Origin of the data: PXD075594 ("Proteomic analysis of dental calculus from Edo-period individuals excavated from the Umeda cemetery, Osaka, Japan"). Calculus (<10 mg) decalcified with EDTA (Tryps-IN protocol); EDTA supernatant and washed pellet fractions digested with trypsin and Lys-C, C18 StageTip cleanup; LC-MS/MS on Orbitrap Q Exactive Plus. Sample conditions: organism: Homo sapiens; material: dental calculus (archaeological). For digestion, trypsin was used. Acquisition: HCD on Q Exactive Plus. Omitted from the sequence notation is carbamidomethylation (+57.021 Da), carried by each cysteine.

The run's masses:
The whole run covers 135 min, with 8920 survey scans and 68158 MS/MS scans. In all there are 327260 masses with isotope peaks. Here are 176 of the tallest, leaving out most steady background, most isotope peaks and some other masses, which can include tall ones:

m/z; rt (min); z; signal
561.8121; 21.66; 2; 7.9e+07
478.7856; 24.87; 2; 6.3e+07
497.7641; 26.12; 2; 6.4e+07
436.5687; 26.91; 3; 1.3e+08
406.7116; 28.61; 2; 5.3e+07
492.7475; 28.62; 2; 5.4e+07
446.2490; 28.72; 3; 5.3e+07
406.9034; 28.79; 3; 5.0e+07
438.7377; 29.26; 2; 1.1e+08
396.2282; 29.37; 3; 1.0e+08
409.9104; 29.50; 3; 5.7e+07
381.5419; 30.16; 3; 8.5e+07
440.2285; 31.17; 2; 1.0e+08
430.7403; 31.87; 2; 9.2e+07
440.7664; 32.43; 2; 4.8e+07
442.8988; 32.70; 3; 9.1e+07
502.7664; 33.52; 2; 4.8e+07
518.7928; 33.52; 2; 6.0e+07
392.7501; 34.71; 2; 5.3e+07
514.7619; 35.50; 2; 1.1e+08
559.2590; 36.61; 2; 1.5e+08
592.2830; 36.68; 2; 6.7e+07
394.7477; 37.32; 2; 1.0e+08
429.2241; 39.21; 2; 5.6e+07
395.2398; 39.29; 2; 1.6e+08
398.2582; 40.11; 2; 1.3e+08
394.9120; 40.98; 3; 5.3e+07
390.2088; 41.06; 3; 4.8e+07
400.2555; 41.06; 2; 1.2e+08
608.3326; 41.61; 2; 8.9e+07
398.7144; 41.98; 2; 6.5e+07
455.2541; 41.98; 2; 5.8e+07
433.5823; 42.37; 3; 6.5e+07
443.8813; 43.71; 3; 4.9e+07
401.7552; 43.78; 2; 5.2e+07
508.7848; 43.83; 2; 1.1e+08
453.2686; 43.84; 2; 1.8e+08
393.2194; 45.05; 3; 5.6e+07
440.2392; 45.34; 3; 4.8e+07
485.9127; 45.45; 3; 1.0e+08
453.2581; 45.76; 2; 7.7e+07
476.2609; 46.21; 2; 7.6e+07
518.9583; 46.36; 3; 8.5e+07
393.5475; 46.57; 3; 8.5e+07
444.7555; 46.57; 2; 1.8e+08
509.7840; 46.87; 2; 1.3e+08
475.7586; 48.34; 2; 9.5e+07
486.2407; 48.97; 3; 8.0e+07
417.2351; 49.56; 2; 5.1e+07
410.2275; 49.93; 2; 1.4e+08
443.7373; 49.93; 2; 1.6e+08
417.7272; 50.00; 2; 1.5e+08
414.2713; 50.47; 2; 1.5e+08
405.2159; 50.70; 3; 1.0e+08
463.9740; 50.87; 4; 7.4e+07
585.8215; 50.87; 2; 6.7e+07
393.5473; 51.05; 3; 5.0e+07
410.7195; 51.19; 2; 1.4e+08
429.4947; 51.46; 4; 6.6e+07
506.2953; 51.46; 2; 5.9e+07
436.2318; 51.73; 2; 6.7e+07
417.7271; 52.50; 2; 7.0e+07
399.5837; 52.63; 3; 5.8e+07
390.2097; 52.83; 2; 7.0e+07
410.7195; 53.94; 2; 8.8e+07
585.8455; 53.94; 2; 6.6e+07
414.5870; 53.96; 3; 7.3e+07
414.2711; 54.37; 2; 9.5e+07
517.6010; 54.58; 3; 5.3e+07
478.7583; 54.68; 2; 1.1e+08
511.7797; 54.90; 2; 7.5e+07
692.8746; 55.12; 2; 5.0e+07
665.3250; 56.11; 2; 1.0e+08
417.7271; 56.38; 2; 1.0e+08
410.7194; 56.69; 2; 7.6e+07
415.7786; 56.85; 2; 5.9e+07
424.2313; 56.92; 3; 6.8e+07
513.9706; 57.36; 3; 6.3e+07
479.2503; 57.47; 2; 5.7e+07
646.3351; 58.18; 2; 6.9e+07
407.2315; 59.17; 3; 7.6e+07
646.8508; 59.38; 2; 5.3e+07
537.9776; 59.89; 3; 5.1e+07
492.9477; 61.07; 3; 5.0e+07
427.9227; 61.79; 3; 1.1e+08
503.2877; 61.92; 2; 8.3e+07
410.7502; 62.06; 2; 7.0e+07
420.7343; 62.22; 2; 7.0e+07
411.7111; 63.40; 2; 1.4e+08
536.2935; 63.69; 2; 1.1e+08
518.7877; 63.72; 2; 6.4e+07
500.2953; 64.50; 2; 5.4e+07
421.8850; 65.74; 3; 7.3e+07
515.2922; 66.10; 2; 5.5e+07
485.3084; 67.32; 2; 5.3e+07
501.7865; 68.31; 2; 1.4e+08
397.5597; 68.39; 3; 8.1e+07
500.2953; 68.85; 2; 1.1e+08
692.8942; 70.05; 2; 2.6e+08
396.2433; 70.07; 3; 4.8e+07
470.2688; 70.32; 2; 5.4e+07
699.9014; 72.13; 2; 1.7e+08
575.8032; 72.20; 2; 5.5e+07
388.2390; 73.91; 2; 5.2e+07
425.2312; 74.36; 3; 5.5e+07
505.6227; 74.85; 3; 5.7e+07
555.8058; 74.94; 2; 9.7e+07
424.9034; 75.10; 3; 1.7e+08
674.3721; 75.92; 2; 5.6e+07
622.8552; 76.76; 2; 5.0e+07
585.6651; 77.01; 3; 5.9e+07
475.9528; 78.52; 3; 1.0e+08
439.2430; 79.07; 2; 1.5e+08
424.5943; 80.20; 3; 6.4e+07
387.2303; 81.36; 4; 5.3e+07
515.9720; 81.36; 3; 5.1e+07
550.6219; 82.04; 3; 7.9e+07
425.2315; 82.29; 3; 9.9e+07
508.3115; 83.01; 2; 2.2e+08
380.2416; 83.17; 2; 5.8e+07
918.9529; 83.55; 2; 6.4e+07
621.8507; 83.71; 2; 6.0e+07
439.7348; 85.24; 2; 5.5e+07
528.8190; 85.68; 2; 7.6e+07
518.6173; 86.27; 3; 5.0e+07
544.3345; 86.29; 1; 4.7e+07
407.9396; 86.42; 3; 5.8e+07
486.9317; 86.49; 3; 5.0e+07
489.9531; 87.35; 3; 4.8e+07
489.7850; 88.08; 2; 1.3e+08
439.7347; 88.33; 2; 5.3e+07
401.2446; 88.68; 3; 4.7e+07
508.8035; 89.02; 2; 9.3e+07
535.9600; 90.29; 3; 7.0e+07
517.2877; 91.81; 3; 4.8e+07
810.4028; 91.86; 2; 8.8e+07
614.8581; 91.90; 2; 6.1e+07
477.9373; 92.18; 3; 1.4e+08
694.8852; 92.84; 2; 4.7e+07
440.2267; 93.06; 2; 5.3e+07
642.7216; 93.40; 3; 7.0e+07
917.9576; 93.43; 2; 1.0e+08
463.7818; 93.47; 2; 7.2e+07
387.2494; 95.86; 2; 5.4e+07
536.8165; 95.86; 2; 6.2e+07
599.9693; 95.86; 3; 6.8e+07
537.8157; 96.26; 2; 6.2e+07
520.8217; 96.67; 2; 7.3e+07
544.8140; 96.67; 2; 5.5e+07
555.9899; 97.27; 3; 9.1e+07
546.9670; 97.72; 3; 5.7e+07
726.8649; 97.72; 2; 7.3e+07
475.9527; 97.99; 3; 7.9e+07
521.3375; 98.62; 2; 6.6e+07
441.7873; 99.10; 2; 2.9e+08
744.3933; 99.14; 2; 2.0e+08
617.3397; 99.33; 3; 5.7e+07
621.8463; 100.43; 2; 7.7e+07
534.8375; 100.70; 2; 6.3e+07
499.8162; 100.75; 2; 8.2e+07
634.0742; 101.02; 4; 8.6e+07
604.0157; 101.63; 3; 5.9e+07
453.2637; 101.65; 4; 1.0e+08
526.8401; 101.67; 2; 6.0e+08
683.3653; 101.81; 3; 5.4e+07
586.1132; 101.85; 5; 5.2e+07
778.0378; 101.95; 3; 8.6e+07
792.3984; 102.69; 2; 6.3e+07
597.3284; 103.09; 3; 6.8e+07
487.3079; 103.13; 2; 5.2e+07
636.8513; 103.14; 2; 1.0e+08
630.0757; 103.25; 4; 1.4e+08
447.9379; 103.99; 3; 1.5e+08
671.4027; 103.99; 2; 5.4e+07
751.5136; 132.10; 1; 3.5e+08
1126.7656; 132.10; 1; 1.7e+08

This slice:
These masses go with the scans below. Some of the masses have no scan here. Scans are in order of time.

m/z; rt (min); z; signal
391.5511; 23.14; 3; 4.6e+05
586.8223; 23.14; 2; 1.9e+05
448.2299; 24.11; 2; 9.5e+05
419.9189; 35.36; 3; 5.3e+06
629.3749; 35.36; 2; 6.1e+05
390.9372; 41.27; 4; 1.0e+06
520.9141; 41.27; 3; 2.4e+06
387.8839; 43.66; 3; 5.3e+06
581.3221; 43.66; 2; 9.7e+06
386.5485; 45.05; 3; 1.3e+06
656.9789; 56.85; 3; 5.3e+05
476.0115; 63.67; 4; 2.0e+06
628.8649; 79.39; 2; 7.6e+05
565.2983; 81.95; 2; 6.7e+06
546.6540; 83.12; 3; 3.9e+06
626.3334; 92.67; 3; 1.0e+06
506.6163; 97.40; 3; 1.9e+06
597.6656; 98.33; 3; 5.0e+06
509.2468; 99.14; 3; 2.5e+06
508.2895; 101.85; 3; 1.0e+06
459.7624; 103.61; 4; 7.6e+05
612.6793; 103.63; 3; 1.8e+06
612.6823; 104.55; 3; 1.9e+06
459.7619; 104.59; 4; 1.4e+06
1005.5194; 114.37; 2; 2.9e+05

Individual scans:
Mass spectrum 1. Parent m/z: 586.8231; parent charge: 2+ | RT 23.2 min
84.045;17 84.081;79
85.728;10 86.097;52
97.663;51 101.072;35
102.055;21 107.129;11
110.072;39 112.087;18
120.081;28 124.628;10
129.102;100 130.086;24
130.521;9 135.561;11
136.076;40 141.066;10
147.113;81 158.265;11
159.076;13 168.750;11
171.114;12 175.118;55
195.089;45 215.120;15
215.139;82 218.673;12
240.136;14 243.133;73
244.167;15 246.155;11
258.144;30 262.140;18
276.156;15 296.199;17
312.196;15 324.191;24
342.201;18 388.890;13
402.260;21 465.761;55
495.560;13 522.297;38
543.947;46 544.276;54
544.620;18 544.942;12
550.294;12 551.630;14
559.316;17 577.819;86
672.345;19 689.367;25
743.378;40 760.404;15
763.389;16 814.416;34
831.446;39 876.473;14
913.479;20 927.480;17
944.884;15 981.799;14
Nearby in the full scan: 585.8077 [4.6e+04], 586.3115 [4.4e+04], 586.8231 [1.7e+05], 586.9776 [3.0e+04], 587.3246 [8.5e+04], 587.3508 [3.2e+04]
Best hit: ELVAAGTERAR (confidence 0.98)
Interpreted peaks: 84.045 -> immonium E-18 | 86.097 -> immonium L/I | 102.055 -> a1 | 112.087 -> immonium R-17 | 141.066 -> int. GT-18 | 159.076 -> int. GT | 171.114 -> int. VA | 175.118 -> y1 | 215.139 -> a2 | 243.133 -> b2 | 246.155 -> y2 | 324.191 -> b3-18 | 342.201 -> b3 | 402.260 -> y3 | 465.761 -> y9^2+ | 522.297 -> y10^2+ | 577.819 -> precursor-18^2+ | 672.345 -> y6-17 | 689.367 -> y6 | 743.378 -> y7-17 | 760.404 -> y7 | 814.416 -> y8-17 | 831.446 -> y8 | 913.479 -> y9-17 | 927.480 -> b9

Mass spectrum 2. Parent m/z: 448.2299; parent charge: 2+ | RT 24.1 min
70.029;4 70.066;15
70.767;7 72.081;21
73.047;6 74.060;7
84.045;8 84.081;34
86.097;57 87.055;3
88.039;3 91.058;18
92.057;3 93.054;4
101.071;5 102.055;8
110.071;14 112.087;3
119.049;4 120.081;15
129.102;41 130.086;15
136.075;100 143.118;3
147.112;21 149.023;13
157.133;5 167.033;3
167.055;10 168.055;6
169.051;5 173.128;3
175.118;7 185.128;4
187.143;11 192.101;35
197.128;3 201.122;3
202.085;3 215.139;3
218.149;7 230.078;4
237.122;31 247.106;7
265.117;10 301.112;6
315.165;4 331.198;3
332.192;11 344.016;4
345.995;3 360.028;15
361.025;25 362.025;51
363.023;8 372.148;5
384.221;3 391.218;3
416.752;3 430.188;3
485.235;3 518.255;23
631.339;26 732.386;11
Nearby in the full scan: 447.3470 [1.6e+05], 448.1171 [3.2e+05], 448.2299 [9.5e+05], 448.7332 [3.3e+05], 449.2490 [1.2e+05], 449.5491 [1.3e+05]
Best hit: YTIADNAK (confidence 0.90)
Interpreted peaks: 74.060 -> immonium T | 84.081 -> immonium K-17 | 86.097 -> immonium L/I | 87.055 -> immonium N | 88.039 -> immonium D | 129.102 -> y1-18 | 130.086 -> y1-17 | 136.075 -> immonium Y | 147.112 -> y1 | 157.133 -> int. IA-28 | 185.128 -> int. IA | 187.143 -> int. TI-28 | 197.128 -> int. TI-18 | 201.122 -> y2-17 | 215.139 -> int. TI | 218.149 -> y2 | 230.078 -> int. DN | 237.122 -> a2 | 247.106 -> b2-18 | 265.117 -> b2 | 301.112 -> int. ADN | 315.165 -> y3-17 | 332.192 -> y3 | 372.148 -> int. ADNA | 430.188 -> y4-17 | 518.255 -> y5 | 631.339 -> y6 | 732.386 -> y7

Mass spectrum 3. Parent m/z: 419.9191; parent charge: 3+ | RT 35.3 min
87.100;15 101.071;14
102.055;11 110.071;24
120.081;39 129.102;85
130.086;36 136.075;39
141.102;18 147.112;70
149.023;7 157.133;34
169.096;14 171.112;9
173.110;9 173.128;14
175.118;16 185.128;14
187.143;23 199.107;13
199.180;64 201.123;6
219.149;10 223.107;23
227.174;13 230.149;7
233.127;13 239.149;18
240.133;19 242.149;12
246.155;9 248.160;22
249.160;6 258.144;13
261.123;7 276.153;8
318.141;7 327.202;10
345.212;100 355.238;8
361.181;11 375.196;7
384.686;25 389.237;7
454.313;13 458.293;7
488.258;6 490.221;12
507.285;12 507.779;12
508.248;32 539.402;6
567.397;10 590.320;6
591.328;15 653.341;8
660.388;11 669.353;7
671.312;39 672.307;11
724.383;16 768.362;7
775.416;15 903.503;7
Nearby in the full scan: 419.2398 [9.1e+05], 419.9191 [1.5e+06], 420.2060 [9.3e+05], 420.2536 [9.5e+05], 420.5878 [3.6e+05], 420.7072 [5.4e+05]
Best hit: LIQKN(+0.98)TTIPTK (confidence 0.98)
Interpreted peaks: 101.071 -> immonium Q | 129.102 -> y1-18 | 130.086 -> y1-17 | 147.112 -> y1 | 173.110 -> y3^2+ | 199.180 -> a2 | 227.174 -> b2 | 230.149 -> y2-18 | 248.160 -> y2 | 327.202 -> y3-18 | 345.212 -> y3 | 458.293 -> y4 | 507.285 -> y9-18^2+ | 507.779 -> y9-17^2+ | 660.388 -> y6 | 775.416 -> y7 | 903.503 -> y8

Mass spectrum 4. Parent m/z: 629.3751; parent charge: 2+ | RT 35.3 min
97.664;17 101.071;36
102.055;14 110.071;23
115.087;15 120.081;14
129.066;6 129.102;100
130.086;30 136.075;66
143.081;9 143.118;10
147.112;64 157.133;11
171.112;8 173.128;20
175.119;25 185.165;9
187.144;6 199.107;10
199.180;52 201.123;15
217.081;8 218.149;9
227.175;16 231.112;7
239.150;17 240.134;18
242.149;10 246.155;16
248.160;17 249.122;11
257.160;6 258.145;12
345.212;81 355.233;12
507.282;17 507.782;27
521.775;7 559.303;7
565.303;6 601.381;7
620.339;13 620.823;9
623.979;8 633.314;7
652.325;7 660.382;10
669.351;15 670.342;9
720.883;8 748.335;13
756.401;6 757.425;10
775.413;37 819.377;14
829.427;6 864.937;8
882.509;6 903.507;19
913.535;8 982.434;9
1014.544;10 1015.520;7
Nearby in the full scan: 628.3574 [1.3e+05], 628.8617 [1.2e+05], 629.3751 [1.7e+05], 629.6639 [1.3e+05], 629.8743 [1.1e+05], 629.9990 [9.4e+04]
The same neutral mass as scan 3, in a different charge state and at about the same time. Shared peaks include scan 3's b2, y1, y2, y3, y7 and y8.
Best hit: LIQKN(+0.98)TTIPTK (confidence 0.98)
Interpreted peaks: 101.071 -> immonium Q | 129.102 -> y1-18 | 130.086 -> y1-17 | 147.112 -> y1 | 199.180 -> a2 | 227.175 -> b2 | 248.160 -> y2 | 345.212 -> y3 | 355.233 -> b3 | 507.282 -> y9-18^2+ | 775.413 -> y7 | 903.507 -> y8 | 913.535 -> b8 | 1014.544 -> y9-17

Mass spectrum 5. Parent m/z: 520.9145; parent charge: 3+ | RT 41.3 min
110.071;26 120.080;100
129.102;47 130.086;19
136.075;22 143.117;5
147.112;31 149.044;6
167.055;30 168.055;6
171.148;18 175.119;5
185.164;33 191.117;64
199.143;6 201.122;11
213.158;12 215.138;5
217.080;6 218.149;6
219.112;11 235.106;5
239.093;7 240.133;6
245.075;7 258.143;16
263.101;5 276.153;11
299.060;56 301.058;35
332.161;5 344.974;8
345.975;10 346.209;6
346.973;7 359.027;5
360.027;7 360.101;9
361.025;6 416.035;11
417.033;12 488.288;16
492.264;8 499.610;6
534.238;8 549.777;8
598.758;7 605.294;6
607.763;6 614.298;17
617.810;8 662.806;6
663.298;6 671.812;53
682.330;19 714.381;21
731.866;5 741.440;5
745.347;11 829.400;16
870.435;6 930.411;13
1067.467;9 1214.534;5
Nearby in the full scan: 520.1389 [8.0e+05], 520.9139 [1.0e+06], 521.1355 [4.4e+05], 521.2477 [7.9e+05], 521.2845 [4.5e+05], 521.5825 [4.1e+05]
Best hit: AFDEDITREAHEK (confidence 0.99)
Interpreted peaks: 110.071 -> immonium H | 120.080 -> immonium F | 129.102 -> y1-18 | 130.086 -> y1-17 | 147.112 -> y1 | 191.117 -> a2 | 215.138 -> int. IT | 217.080 -> int. DE-28 | 219.112 -> b2 | 235.106 -> int. FD-28 | 245.075 -> int. DE | 258.143 -> y2-18 | 263.101 -> int. FD | 276.153 -> y2 | 360.101 -> int. DED | 492.264 -> y8^2+ | 549.777 -> y9^2+ | 605.294 -> y10-18^2+ | 614.298 -> y10^2+ | 662.806 -> y11-18^2+ | 663.298 -> y11-17^2+ | 671.812 -> y11^2+ | 745.347 -> y12^2+ | 870.435 -> y7

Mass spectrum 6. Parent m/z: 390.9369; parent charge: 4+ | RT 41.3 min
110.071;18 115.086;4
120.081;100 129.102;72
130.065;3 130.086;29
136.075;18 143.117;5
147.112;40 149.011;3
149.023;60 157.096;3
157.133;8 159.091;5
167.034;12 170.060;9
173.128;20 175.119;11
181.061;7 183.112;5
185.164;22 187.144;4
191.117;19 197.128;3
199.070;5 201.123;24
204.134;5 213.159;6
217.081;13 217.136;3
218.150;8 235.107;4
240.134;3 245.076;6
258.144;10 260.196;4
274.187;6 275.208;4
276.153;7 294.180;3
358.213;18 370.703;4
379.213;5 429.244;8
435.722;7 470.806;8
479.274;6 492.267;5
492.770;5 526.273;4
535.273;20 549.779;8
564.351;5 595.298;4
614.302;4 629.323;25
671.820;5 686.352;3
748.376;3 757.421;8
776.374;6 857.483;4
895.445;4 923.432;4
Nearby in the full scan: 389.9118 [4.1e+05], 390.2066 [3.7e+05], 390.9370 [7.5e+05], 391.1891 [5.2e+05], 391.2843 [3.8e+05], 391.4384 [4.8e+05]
Same neutral mass as scan 5, at another charge and at about the same time. The peaks in common include that scan's y1, y2, y8^2+, y9^2+, y10^2+ and y11^2+.
Best hit: AFDEDITREAHEK (confidence 0.99)
Interpreted peaks: 110.071 -> immonium H | 120.081 -> immonium F | 129.102 -> y1-18 | 130.086 -> y1-17 | 147.112 -> y1 | 191.117 -> a2 | 258.144 -> y2-18 | 276.153 -> y2 | 435.722 -> y7^2+ | 492.267 -> y8^2+ | 492.770 -> y8^2+ isotope | 549.779 -> y9^2+ | 614.302 -> y10^2+ | 671.820 -> y11^2+

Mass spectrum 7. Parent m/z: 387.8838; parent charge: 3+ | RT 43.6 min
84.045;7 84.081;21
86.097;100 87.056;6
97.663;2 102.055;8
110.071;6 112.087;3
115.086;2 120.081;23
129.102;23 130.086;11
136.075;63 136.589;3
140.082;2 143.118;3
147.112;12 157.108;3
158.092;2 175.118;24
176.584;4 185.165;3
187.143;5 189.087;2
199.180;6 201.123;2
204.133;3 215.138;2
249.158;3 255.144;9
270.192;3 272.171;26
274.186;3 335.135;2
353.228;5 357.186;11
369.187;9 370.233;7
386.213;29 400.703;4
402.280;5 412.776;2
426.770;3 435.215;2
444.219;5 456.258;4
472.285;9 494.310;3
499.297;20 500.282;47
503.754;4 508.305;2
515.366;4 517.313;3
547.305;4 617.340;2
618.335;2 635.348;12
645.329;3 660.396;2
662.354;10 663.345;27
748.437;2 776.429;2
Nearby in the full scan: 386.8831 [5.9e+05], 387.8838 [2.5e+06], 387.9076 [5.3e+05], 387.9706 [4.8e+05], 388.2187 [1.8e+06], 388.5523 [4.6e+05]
Best hit: RITEYLNPR (confidence 0.99)
Interpreted peaks: 84.045 -> immonium E-18 | 86.097 -> immonium L/I | 87.056 -> immonium N | 102.055 -> immonium E | 112.087 -> immonium R-17 | 136.075 -> immonium Y | 136.589 -> y2^2+ | 157.108 -> y1-18 | 158.092 -> y1-17 | 175.118 -> y1 | 187.143 -> int. IT-28 | 215.138 -> int. IT | 255.144 -> y2-17 | 270.192 -> b2 | 272.171 -> y2 | 353.228 -> b3-18 | 369.187 -> y3-17 | 386.213 -> y3 | 472.285 -> a4 | 499.297 -> y4 | 500.282 -> b4 | 635.348 -> a5 | 645.329 -> b5-18 | 662.354 -> y5 | 663.345 -> b5 | 748.437 -> a6 | 776.429 -> b6

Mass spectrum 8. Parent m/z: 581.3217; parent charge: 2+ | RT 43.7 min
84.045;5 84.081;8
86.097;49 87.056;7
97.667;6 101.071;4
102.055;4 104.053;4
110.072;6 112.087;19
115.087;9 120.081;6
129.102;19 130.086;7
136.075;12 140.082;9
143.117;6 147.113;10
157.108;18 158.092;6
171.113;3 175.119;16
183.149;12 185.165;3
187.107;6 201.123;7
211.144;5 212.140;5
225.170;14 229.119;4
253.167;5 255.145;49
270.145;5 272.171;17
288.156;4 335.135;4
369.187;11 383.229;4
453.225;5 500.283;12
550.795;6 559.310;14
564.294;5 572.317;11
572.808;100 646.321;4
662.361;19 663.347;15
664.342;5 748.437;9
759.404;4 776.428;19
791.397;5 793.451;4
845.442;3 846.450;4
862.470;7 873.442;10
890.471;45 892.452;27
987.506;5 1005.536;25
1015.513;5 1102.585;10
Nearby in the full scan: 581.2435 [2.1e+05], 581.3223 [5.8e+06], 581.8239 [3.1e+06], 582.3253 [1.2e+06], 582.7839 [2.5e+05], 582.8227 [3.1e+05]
The same neutral mass as scan 7, in a different charge state and at about the same time. Recurring here: that scan's b4, b5, b6, y1, y2 and y5.
Best hit: RITEYLNPR (confidence 0.99)
Interpreted peaks: 84.045 -> immonium E-18 | 86.097 -> immonium L/I | 87.056 -> immonium N | 102.055 -> immonium E | 112.087 -> immonium R-17 | 136.075 -> immonium Y | 157.108 -> y1-18 | 158.092 -> y1-17 | 175.119 -> y1 | 253.167 -> b2-17 | 255.145 -> y2-17 | 272.171 -> y2 | 369.187 -> y3-17 | 500.283 -> b4 | 572.317 -> precursor-18^2+ | 572.808 -> precursor-17^2+ | 646.321 -> b5-17 | 662.361 -> y5 | 663.347 -> b5 | 748.437 -> a6 | 759.404 -> b6-17 | 776.428 -> b6 | 791.397 -> y6 | 873.442 -> b7-17 | 890.471 -> b7 | 892.452 -> y7 | 1005.536 -> y8

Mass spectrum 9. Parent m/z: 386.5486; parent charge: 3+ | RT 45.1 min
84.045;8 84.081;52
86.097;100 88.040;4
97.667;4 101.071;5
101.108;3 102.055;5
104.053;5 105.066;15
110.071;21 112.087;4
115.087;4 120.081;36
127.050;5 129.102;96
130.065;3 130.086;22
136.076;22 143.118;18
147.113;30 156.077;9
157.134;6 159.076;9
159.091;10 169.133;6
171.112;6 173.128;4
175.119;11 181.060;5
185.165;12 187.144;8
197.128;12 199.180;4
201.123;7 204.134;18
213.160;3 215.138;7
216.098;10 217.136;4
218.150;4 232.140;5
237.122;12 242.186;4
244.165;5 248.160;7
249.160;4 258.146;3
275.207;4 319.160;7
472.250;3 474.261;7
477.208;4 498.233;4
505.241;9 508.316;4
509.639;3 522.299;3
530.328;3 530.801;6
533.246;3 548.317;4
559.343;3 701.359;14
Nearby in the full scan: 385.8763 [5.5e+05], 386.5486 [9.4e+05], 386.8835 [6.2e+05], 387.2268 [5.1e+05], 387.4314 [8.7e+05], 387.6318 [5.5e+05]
Best hit: SQIKPVWN(+0.98)GK (confidence 0.99)
Interpreted peaks: 84.045 -> immonium Q-17 | 84.081 -> immonium K-17 | 86.097 -> immonium L/I | 101.071 -> immonium Q | 101.108 -> immonium K | 129.102 -> y1-18 | 130.086 -> y1-17 | 147.113 -> y1 | 159.091 -> immonium W | 204.134 -> y2 | 216.098 -> b2 | 319.160 -> y3 | 498.233 -> int. PVWN(+0.98) | 505.241 -> y4 | 701.359 -> y6

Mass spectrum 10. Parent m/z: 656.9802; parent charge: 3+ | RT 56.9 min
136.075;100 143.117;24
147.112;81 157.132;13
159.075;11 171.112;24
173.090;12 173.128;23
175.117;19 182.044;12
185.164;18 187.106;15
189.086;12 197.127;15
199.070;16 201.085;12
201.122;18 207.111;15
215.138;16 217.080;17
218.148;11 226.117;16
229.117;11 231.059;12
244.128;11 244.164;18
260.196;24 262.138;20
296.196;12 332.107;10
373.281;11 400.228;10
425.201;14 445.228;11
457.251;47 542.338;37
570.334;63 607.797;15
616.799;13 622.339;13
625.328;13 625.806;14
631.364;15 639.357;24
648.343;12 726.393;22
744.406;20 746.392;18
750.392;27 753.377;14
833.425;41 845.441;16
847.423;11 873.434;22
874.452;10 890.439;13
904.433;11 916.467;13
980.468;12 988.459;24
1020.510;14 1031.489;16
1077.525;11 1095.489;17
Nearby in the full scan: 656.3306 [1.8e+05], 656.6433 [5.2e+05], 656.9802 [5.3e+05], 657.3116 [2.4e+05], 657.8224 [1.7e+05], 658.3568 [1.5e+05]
Best hit: RTAAGLSSEDM(+15.99)SDEELLK isolated at M+1 (confidence 0.99)
Interpreted peaks: 147.112 -> y1 | 226.117 -> int. TAA-18 | 244.128 -> int. TAA | 260.196 -> y2 | 332.107 -> int. SED | 373.281 -> y3 | 400.228 -> b4 | 457.251 -> b5 | 542.338 -> a6 | 570.334 -> b6 | 631.364 -> y5 | 639.357 -> b7-18 | 726.393 -> b8-18 | 744.406 -> b8 | 746.392 -> y6 | 833.425 -> y7 | 845.441 -> a9 | 873.434 -> b9 | 980.468 -> y8 | 988.459 -> b10 | 1031.489 -> y9-64 | 1095.489 -> y9

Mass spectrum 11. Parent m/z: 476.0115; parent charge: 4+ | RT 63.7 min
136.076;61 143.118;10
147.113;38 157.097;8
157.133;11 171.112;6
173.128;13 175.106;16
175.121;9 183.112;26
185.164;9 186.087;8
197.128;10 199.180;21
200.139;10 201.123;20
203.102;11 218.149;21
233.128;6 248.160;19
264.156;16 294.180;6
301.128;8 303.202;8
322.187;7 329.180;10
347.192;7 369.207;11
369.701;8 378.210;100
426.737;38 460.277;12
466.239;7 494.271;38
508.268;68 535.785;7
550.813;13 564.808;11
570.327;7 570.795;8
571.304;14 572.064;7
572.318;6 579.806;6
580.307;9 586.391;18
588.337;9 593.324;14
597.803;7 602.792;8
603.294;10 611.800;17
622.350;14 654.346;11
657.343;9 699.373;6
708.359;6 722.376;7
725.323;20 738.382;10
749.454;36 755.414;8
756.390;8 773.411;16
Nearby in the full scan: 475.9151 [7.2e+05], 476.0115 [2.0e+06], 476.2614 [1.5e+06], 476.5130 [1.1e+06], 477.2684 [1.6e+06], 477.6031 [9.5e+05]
Best hit: RVRDLDPYIGQQIEAK (confidence 0.99)
Interpreted peaks: 136.076 -> immonium Y | 143.118 -> int. IG-28 | 147.113 -> y1 | 171.112 -> int. IG | 186.087 -> int. GQ | 200.139 -> y2-18 | 201.123 -> y2-17 | 218.149 -> y2 | 264.156 -> b4^2+ | 329.180 -> y3-18 | 347.192 -> y3 | 369.207 -> b6-18^2+ | 369.701 -> b6-17^2+ | 378.210 -> b6^2+ | 426.737 -> b7^2+ | 460.277 -> y4 | 508.268 -> b8^2+ | 564.808 -> b9^2+ | 570.327 -> y5-18 | 571.304 -> y5-17 | 588.337 -> y5 | 593.324 -> b10^2+ | 738.382 -> b6-17 | 755.414 -> b6 | 756.390 -> y7-17 | 773.411 -> y7

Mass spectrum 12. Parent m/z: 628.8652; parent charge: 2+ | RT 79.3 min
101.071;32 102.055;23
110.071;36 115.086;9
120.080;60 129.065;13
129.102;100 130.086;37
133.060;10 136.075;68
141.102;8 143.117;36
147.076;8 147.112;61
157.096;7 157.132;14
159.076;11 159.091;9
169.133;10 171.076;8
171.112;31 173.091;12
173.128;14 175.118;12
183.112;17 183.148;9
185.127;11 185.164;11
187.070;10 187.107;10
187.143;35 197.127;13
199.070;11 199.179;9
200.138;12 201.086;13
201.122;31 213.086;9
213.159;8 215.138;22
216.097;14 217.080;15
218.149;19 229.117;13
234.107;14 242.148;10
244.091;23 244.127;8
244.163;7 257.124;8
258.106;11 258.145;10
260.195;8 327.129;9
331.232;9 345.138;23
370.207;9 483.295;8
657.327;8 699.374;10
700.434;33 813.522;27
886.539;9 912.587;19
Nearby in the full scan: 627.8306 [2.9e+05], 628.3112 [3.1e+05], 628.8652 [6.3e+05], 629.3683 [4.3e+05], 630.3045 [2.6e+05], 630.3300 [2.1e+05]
Best hit: TN(+0.98)QVIGQALLAK (confidence 0.90); or TNQ(+0.98)VIGQALLAK (confidence 0.10)
These differ only in where the modification sits.
Interpreted peaks (top candidate): 101.071 -> immonium Q | 129.102 -> y1-18 | 130.086 -> y1-17 | 147.112 -> y1 | 199.070 -> b2-18 | 200.138 -> y2-18 | 201.122 -> y2-17 | 217.080 -> b2 | 218.149 -> y2 | 257.124 -> int. GQA | 327.129 -> b3-18 | 331.232 -> y3 | 345.138 -> b3 | 370.207 -> int. IGQA | 700.434 -> y7 | 813.522 -> y8 | 912.587 -> y9

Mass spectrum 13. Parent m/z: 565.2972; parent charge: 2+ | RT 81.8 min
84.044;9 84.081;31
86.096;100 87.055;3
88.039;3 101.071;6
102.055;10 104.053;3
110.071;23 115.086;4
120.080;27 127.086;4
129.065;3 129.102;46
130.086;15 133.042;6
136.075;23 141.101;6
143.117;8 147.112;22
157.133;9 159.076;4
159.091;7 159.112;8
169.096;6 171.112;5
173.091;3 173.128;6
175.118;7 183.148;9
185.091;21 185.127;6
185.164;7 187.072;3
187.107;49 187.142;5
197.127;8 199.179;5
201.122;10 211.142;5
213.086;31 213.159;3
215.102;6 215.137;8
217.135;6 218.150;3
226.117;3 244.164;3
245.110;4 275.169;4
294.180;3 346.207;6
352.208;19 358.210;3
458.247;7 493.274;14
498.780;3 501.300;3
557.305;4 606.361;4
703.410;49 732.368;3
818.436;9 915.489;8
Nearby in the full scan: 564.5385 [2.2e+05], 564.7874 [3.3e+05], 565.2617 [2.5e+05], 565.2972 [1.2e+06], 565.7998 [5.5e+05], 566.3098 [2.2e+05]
Best hit: DVPDPIFAGAK (confidence 0.99)
Interpreted peaks: 84.081 -> immonium K-17 | 86.096 -> immonium L/I | 88.039 -> a1 | 101.071 -> int. AG-28 | 120.080 -> immonium F | 129.065 -> int. AG | 129.102 -> y1-18 | 130.086 -> y1-17 | 147.112 -> y1 | 183.148 -> int. PI-28 | 185.091 -> int. PD-28 | 187.107 -> a2 | 197.127 -> int. VP | 201.122 -> y2-17 | 211.142 -> int. PI | 213.086 -> int. PD | 215.102 -> b2 | 218.150 -> y2 | 275.169 -> y3 | 346.207 -> y4 | 352.208 -> y7^2+ | 358.210 -> int. PIF | 458.247 -> y9^2+ | 493.274 -> y5 | 498.780 -> y10-18^2+ | 557.305 -> int. PIFAGA | 606.361 -> y6 | 703.410 -> y7 | 818.436 -> y8 | 915.489 -> y9

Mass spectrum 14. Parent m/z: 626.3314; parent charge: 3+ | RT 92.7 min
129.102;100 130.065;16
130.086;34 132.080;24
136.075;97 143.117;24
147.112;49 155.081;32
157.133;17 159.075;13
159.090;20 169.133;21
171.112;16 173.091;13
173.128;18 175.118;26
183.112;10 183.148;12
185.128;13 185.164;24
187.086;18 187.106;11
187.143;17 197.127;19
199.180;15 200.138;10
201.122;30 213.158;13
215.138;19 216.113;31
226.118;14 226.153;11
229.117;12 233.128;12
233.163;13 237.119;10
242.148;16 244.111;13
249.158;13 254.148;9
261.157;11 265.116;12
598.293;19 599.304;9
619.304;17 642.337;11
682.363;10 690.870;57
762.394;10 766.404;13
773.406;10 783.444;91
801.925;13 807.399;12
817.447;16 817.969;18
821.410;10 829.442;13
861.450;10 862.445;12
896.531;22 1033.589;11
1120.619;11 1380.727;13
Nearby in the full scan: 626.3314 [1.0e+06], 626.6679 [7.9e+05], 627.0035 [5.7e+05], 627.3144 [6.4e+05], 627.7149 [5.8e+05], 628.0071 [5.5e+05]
Best hit: GWGPVPYSHLPNQGVLR (confidence 0.99)
Interpreted peaks: 136.075 -> immonium Y | 159.090 -> immonium W | 175.118 -> y1 | 216.113 -> a2 | 244.111 -> b2 | 254.148 -> int. GPV | 598.293 -> int. PYSHL | 642.337 -> y11^2+ | 682.363 -> y12-17^2+ | 690.870 -> y12^2+ | 783.444 -> y7 | 817.447 -> y15^2+ | 896.531 -> y8 | 1033.589 -> y9 | 1120.619 -> y10 | 1380.727 -> y12

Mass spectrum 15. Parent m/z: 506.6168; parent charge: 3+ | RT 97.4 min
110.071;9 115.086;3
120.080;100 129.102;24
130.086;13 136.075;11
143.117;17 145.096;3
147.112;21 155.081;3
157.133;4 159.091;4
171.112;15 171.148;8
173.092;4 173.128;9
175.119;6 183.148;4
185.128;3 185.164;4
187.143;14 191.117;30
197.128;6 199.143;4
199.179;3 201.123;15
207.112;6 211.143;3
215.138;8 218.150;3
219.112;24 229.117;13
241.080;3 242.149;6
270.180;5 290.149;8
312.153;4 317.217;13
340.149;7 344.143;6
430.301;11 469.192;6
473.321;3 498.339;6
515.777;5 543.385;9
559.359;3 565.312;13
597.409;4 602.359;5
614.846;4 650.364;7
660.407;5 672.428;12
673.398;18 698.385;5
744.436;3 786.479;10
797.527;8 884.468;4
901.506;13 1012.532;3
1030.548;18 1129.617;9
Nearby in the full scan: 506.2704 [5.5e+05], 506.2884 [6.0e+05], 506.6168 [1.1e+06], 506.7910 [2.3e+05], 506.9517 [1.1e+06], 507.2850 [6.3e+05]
Best hit: FAAVVQ(+0.98)DIAERVAK (confidence 0.99)
Interpreted peaks: 120.080 -> immonium F | 129.102 -> y1-18 | 130.086 -> y1-17 | 143.117 -> int. AV-28 | 147.112 -> y1 | 157.133 -> int. IA-28 | 171.112 -> int. AV | 171.148 -> int. VV-28 | 185.128 -> int. IA | 191.117 -> a2 | 199.143 -> int. VV | 201.123 -> y2-17 | 218.150 -> y2 | 219.112 -> b2 | 229.117 -> int. VQ(+0.98) | 242.149 -> int. AAV | 270.180 -> int. AVV | 290.149 -> b3 | 317.217 -> y3 | 344.143 -> int. VQ(+0.98)D | 473.321 -> y4 | 515.777 -> y9^2+ | 565.312 -> y10^2+ | 602.359 -> y5 | 614.846 -> y11^2+ | 650.364 -> y12^2+ | 673.398 -> y6 | 786.479 -> y7 | 901.506 -> y8 | 1012.532 -> y9-18 | 1030.548 -> y9 | 1129.617 -> y10

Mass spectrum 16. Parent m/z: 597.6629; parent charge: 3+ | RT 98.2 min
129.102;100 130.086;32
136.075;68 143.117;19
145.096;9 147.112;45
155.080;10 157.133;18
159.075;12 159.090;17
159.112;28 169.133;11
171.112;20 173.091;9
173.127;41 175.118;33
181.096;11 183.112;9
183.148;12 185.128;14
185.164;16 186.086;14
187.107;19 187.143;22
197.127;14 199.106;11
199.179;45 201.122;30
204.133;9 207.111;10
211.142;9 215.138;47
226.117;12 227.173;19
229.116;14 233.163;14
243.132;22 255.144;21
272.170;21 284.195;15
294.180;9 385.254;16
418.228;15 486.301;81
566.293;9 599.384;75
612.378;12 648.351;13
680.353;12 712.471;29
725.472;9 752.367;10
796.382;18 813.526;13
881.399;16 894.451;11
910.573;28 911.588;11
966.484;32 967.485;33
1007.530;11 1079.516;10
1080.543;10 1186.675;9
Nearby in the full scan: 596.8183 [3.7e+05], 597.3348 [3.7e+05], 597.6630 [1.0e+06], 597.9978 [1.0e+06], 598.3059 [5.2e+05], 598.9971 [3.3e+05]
Best hit: LEM(+15.99)SKFQ(+0.98)PTLLTLPR (confidence 0.99)
Interpreted peaks: 175.118 -> y1 | 215.138 -> a2 | 243.132 -> b2 | 255.144 -> y2-17 | 272.170 -> y2 | 385.254 -> y3 | 486.301 -> y4 | 599.384 -> y5 | 712.471 -> y6 | 752.367 -> b6 | 813.526 -> y7 | 881.399 -> b7 | 910.573 -> y8 | 1079.516 -> b9 | 1186.675 -> y10

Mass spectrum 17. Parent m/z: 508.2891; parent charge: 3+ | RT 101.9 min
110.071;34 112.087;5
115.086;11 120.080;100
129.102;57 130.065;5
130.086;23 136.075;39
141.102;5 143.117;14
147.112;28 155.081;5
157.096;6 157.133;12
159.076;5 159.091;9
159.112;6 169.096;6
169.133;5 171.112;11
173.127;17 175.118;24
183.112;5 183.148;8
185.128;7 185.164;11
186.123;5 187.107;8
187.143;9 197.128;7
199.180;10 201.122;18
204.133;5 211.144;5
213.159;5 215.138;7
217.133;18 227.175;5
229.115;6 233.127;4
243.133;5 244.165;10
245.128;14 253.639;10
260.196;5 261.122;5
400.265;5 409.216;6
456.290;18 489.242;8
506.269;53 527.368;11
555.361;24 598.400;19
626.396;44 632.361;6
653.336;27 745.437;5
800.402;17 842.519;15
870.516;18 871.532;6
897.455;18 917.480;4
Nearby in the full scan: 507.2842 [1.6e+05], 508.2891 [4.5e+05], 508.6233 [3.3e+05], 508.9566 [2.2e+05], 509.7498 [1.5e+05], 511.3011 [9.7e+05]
Best hit: RISVVAPFFPYAR (confidence 0.99)
Interpreted peaks: 112.087 -> immonium R-17 | 120.080 -> immonium F | 136.075 -> immonium Y | 141.102 -> int. AP-28 | 143.117 -> int. VA-28 | 159.112 -> int. SV-28 | 169.096 -> int. AP | 171.112 -> int. VA | 173.127 -> int. IS-28 | 175.118 -> y1 | 183.112 -> int. IS-18 | 187.107 -> int. SV | 201.122 -> int. IS | 233.127 -> int. PY-28 | 245.128 -> y4-17^2+ | 253.639 -> y4^2+ | 261.122 -> int. PY | 409.216 -> y3 | 456.290 -> b4 | 489.242 -> y4-17 | 506.269 -> y4 | 555.361 -> b5 | 598.400 -> a6 | 626.396 -> b6 | 653.336 -> y5 | 800.402 -> y6 | 842.519 -> a8 | 870.516 -> b8 | 897.455 -> y7

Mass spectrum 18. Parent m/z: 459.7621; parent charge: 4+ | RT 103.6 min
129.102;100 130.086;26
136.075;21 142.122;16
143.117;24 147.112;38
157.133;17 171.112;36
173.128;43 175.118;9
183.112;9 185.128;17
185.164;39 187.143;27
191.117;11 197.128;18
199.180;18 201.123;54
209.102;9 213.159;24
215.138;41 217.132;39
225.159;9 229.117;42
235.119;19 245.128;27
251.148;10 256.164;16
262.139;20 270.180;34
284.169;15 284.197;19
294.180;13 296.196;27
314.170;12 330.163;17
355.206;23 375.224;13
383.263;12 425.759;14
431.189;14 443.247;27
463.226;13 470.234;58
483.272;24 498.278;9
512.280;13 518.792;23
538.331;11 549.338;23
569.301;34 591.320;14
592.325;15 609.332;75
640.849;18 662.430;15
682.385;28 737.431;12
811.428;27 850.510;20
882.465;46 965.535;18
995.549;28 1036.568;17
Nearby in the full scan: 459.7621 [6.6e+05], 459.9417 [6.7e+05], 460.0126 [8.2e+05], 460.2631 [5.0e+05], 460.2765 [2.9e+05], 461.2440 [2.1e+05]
Best hit: LTVEIPFADLKPHLDK (confidence 0.99)
Interpreted peaks: 129.102 -> y1-18 | 130.086 -> y1-17 | 147.112 -> y1 | 187.143 -> a2 | 197.128 -> b2-18 | 215.138 -> b2 | 262.139 -> y2 | 296.196 -> b3-18 | 330.163 -> int. TVE | 375.224 -> y3 | 425.759 -> y7^2+ | 431.189 -> int. PFAD | 443.247 -> b4 | 463.226 -> int. PHLD | 483.272 -> y8^2+ | 512.280 -> y4 | 518.792 -> y9^2+ | 591.320 -> y5-18 | 592.325 -> y10^2+ | 609.332 -> y5 | 640.849 -> y11^2+ | 737.431 -> y6 | 850.510 -> y7 | 965.535 -> y8 | 1036.568 -> y9

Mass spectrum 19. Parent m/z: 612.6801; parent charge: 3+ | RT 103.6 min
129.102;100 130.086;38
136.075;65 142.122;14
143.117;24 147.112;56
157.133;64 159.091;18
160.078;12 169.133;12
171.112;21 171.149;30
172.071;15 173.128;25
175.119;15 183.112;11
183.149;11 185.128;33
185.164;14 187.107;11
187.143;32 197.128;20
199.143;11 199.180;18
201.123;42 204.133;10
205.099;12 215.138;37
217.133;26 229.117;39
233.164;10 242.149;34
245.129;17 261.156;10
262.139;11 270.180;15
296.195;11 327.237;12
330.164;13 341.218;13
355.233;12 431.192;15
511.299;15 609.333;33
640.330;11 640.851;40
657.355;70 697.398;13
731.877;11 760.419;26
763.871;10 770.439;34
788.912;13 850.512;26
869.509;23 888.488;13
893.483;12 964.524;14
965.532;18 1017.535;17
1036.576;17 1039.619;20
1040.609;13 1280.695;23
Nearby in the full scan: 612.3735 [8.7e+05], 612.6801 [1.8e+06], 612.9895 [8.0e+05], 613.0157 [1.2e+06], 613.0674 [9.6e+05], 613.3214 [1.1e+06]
The same neutral mass as scan 18, in a different charge state and at about the same time. Shared peaks include scan 18's b2, y1, y2, y5, y7, y8, y9 and y11^2+.
Best hit: LTVEIPFADLKPHLDK (confidence 0.99)
Interpreted peaks: 129.102 -> y1-18 | 130.086 -> y1-17 | 147.112 -> y1 | 187.143 -> a2 | 197.128 -> b2-18 | 215.138 -> b2 | 262.139 -> y2 | 296.195 -> b3-18 | 330.164 -> int. TVE | 431.192 -> int. PFAD | 609.333 -> y5 | 640.851 -> y11^2+ | 697.398 -> y12^2+ | 850.512 -> y7 | 965.532 -> y8 | 1036.576 -> y9 | 1280.695 -> y11

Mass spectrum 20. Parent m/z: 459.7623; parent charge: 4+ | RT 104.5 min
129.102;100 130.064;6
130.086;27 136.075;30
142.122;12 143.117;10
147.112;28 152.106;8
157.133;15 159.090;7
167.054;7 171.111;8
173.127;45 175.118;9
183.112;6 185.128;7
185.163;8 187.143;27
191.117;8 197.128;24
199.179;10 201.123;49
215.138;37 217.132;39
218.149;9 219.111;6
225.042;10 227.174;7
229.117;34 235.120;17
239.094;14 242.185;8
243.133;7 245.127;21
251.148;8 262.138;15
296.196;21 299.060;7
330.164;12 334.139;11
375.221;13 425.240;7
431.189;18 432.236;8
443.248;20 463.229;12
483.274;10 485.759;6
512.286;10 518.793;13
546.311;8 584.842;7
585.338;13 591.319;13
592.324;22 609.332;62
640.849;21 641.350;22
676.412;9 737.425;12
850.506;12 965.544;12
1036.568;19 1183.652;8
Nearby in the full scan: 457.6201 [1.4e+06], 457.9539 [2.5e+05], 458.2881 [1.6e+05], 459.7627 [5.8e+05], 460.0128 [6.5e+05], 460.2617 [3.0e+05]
Same precursor as scan 18. Shared peaks include that scan's y6, y7, y8, y8^2+, y9, y9^2+, y10^2+ and y11^2+.
Best hit: LTVEIPFADLKPHLDK (confidence 0.99)
Interpreted peaks: 129.102 -> y1-18 | 130.086 -> y1-17 | 147.112 -> y1 | 187.143 -> a2 | 197.128 -> b2-18 | 215.138 -> b2 | 262.138 -> y2 | 296.196 -> b3-18 | 330.164 -> int. TVE | 334.139 -> int. FAD | 375.221 -> y3 | 425.240 -> b4-18 | 431.189 -> int. PFAD | 443.248 -> b4 | 463.229 -> int. PHLD | 483.274 -> y8^2+ | 512.286 -> y4 | 518.793 -> y9^2+ | 591.319 -> y5-18 | 592.324 -> y10^2+ | 609.332 -> y5 | 640.849 -> y11^2+ | 641.350 -> y11^2+ isotope | 737.425 -> y6 | 850.506 -> y7 | 965.544 -> y8 | 1036.568 -> y9 | 1183.652 -> y10

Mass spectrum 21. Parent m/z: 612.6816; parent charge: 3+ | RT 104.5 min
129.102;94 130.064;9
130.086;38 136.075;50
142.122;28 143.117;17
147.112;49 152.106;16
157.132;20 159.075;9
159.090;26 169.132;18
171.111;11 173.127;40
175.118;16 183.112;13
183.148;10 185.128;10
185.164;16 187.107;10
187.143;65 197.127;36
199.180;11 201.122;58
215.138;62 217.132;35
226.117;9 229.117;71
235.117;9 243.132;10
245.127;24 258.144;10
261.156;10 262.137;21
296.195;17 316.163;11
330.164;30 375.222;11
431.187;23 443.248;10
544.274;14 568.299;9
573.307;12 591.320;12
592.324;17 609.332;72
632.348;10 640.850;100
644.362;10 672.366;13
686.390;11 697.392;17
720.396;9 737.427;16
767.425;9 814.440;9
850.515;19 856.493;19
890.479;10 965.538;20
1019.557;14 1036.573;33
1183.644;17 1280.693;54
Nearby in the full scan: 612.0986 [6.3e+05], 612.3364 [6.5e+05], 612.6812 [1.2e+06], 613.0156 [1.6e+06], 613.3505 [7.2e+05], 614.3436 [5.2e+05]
The same neutral mass as scan 20, in a different charge state and at about the same time. The peaks in common include that scan's y5, y6, y7, y8, y9, y10, y10^2+ and y11^2+.
Best hit: LTVEIPFADLKPHLDK (confidence 0.99)
Interpreted peaks: 129.102 -> y1-18 | 130.086 -> y1-17 | 147.112 -> y1 | 173.127 -> int. TV-28 | 183.112 -> int. TV-18 | 187.143 -> a2 | 197.127 -> b2-18 | 201.122 -> int. TV | 215.138 -> b2 | 217.132 -> int. PF-28 | 229.117 -> int. VE | 235.117 -> int. PH | 243.132 -> int. EI | 245.127 -> int. PF | 262.137 -> y2 | 296.195 -> b3-18 | 316.163 -> int. PFA | 330.164 -> int. TVE | 375.222 -> y3 | 431.187 -> int. PFAD | 443.248 -> b4 | 544.274 -> int. PFADL | 591.320 -> y5-18 | 592.324 -> y10^2+ | 609.332 -> y5 | 640.850 -> y11^2+ | 672.366 -> int. PFADLK | 697.392 -> y12^2+ | 720.396 -> y6-17 | 737.427 -> y6 | 850.515 -> y7 | 965.538 -> y8 | 1036.573 -> y9 | 1183.644 -> y10 | 1280.693 -> y11

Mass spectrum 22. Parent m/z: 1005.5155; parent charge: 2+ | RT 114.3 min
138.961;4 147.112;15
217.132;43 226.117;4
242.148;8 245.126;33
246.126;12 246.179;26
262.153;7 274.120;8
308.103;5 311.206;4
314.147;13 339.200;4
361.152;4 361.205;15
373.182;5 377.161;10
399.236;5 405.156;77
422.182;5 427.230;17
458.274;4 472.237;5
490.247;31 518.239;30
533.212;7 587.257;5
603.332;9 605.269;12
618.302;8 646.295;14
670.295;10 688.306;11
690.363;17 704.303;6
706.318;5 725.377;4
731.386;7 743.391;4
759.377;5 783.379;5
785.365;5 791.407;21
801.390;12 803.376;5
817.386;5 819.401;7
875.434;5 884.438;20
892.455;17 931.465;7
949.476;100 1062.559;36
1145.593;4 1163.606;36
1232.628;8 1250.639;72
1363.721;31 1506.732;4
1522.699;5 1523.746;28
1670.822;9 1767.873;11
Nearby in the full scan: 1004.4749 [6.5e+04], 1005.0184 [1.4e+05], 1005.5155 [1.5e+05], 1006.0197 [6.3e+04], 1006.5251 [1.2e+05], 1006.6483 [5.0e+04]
Best hit: AGIPFCLSTLGTTSIEDVK isolated at M+1 (confidence 0.99)
Interpreted peaks: 147.112 -> y1 | 217.132 -> int. PF-28 | 242.148 -> b3 | 245.126 -> int. PF | 246.126 -> int. CL-28 | 246.179 -> y2 | 274.120 -> int. CL | 308.103 -> int. FC | 311.206 -> a4 | 339.200 -> b4 | 361.152 -> int. CLS | 361.205 -> y3 | 405.156 -> int. PFC | 472.237 -> y4-18 | 490.247 -> y4 | 518.239 -> int. IPFC | 603.332 -> y5 | 605.269 -> int. PFCLS | 618.302 -> a6 | 646.295 -> b6 | 690.363 -> y6 | 706.318 -> int. PFCLST | 731.386 -> a7 | 759.377 -> b7 | 791.407 -> y7 | 875.434 -> y8-17 | 884.438 -> y16^2+ | 892.455 -> y8 | 931.465 -> y9-18 | 949.476 -> y9 | 1062.559 -> y10 | 1145.593 -> y11-18 | 1163.606 -> y11 | 1232.628 -> y12-18 | 1250.639 -> y12 | 1363.721 -> y13 | 1506.732 -> y14-17 | 1523.746 -> y14 | 1670.822 -> y15 | 1767.873 -> y16

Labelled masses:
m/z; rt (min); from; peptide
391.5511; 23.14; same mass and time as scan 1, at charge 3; ELVAAGTERAR
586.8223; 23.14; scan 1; ELVAAGTERAR
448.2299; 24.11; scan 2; YTIADNAK
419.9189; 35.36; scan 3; LIQKN(+0.98)TTIPTK
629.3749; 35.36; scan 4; LIQKN(+0.98)TTIPTK
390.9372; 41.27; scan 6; AFDEDITREAHEK
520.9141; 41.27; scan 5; AFDEDITREAHEK
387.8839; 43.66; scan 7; RITEYLNPR
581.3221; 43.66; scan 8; RITEYLNPR
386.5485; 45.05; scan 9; SQIKPVWN(+0.98)GK
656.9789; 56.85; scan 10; RTAAGLSSEDM(+15.99)SDEELLK isolated at M+1
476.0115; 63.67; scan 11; RVRDLDPYIGQQIEAK
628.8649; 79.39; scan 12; TN(+0.98)QVIGQALLAK (site uncertain)
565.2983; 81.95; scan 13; DVPDPIFAGAK
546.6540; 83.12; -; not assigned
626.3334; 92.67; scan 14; GWGPVPYSHLPNQGVLR
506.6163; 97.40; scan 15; FAAVVQ(+0.98)DIAERVAK
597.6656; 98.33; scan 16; LEM(+15.99)SKFQ(+0.98)PTLLTLPR
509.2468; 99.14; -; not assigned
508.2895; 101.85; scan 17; RISVVAPFFPYAR
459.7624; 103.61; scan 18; LTVEIPFADLKPHLDK
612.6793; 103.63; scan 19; LTVEIPFADLKPHLDK
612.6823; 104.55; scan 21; LTVEIPFADLKPHLDK
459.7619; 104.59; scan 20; LTVEIPFADLKPHLDK
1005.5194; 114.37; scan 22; AGIPFCLSTLGTTSIEDVK isolated at M+1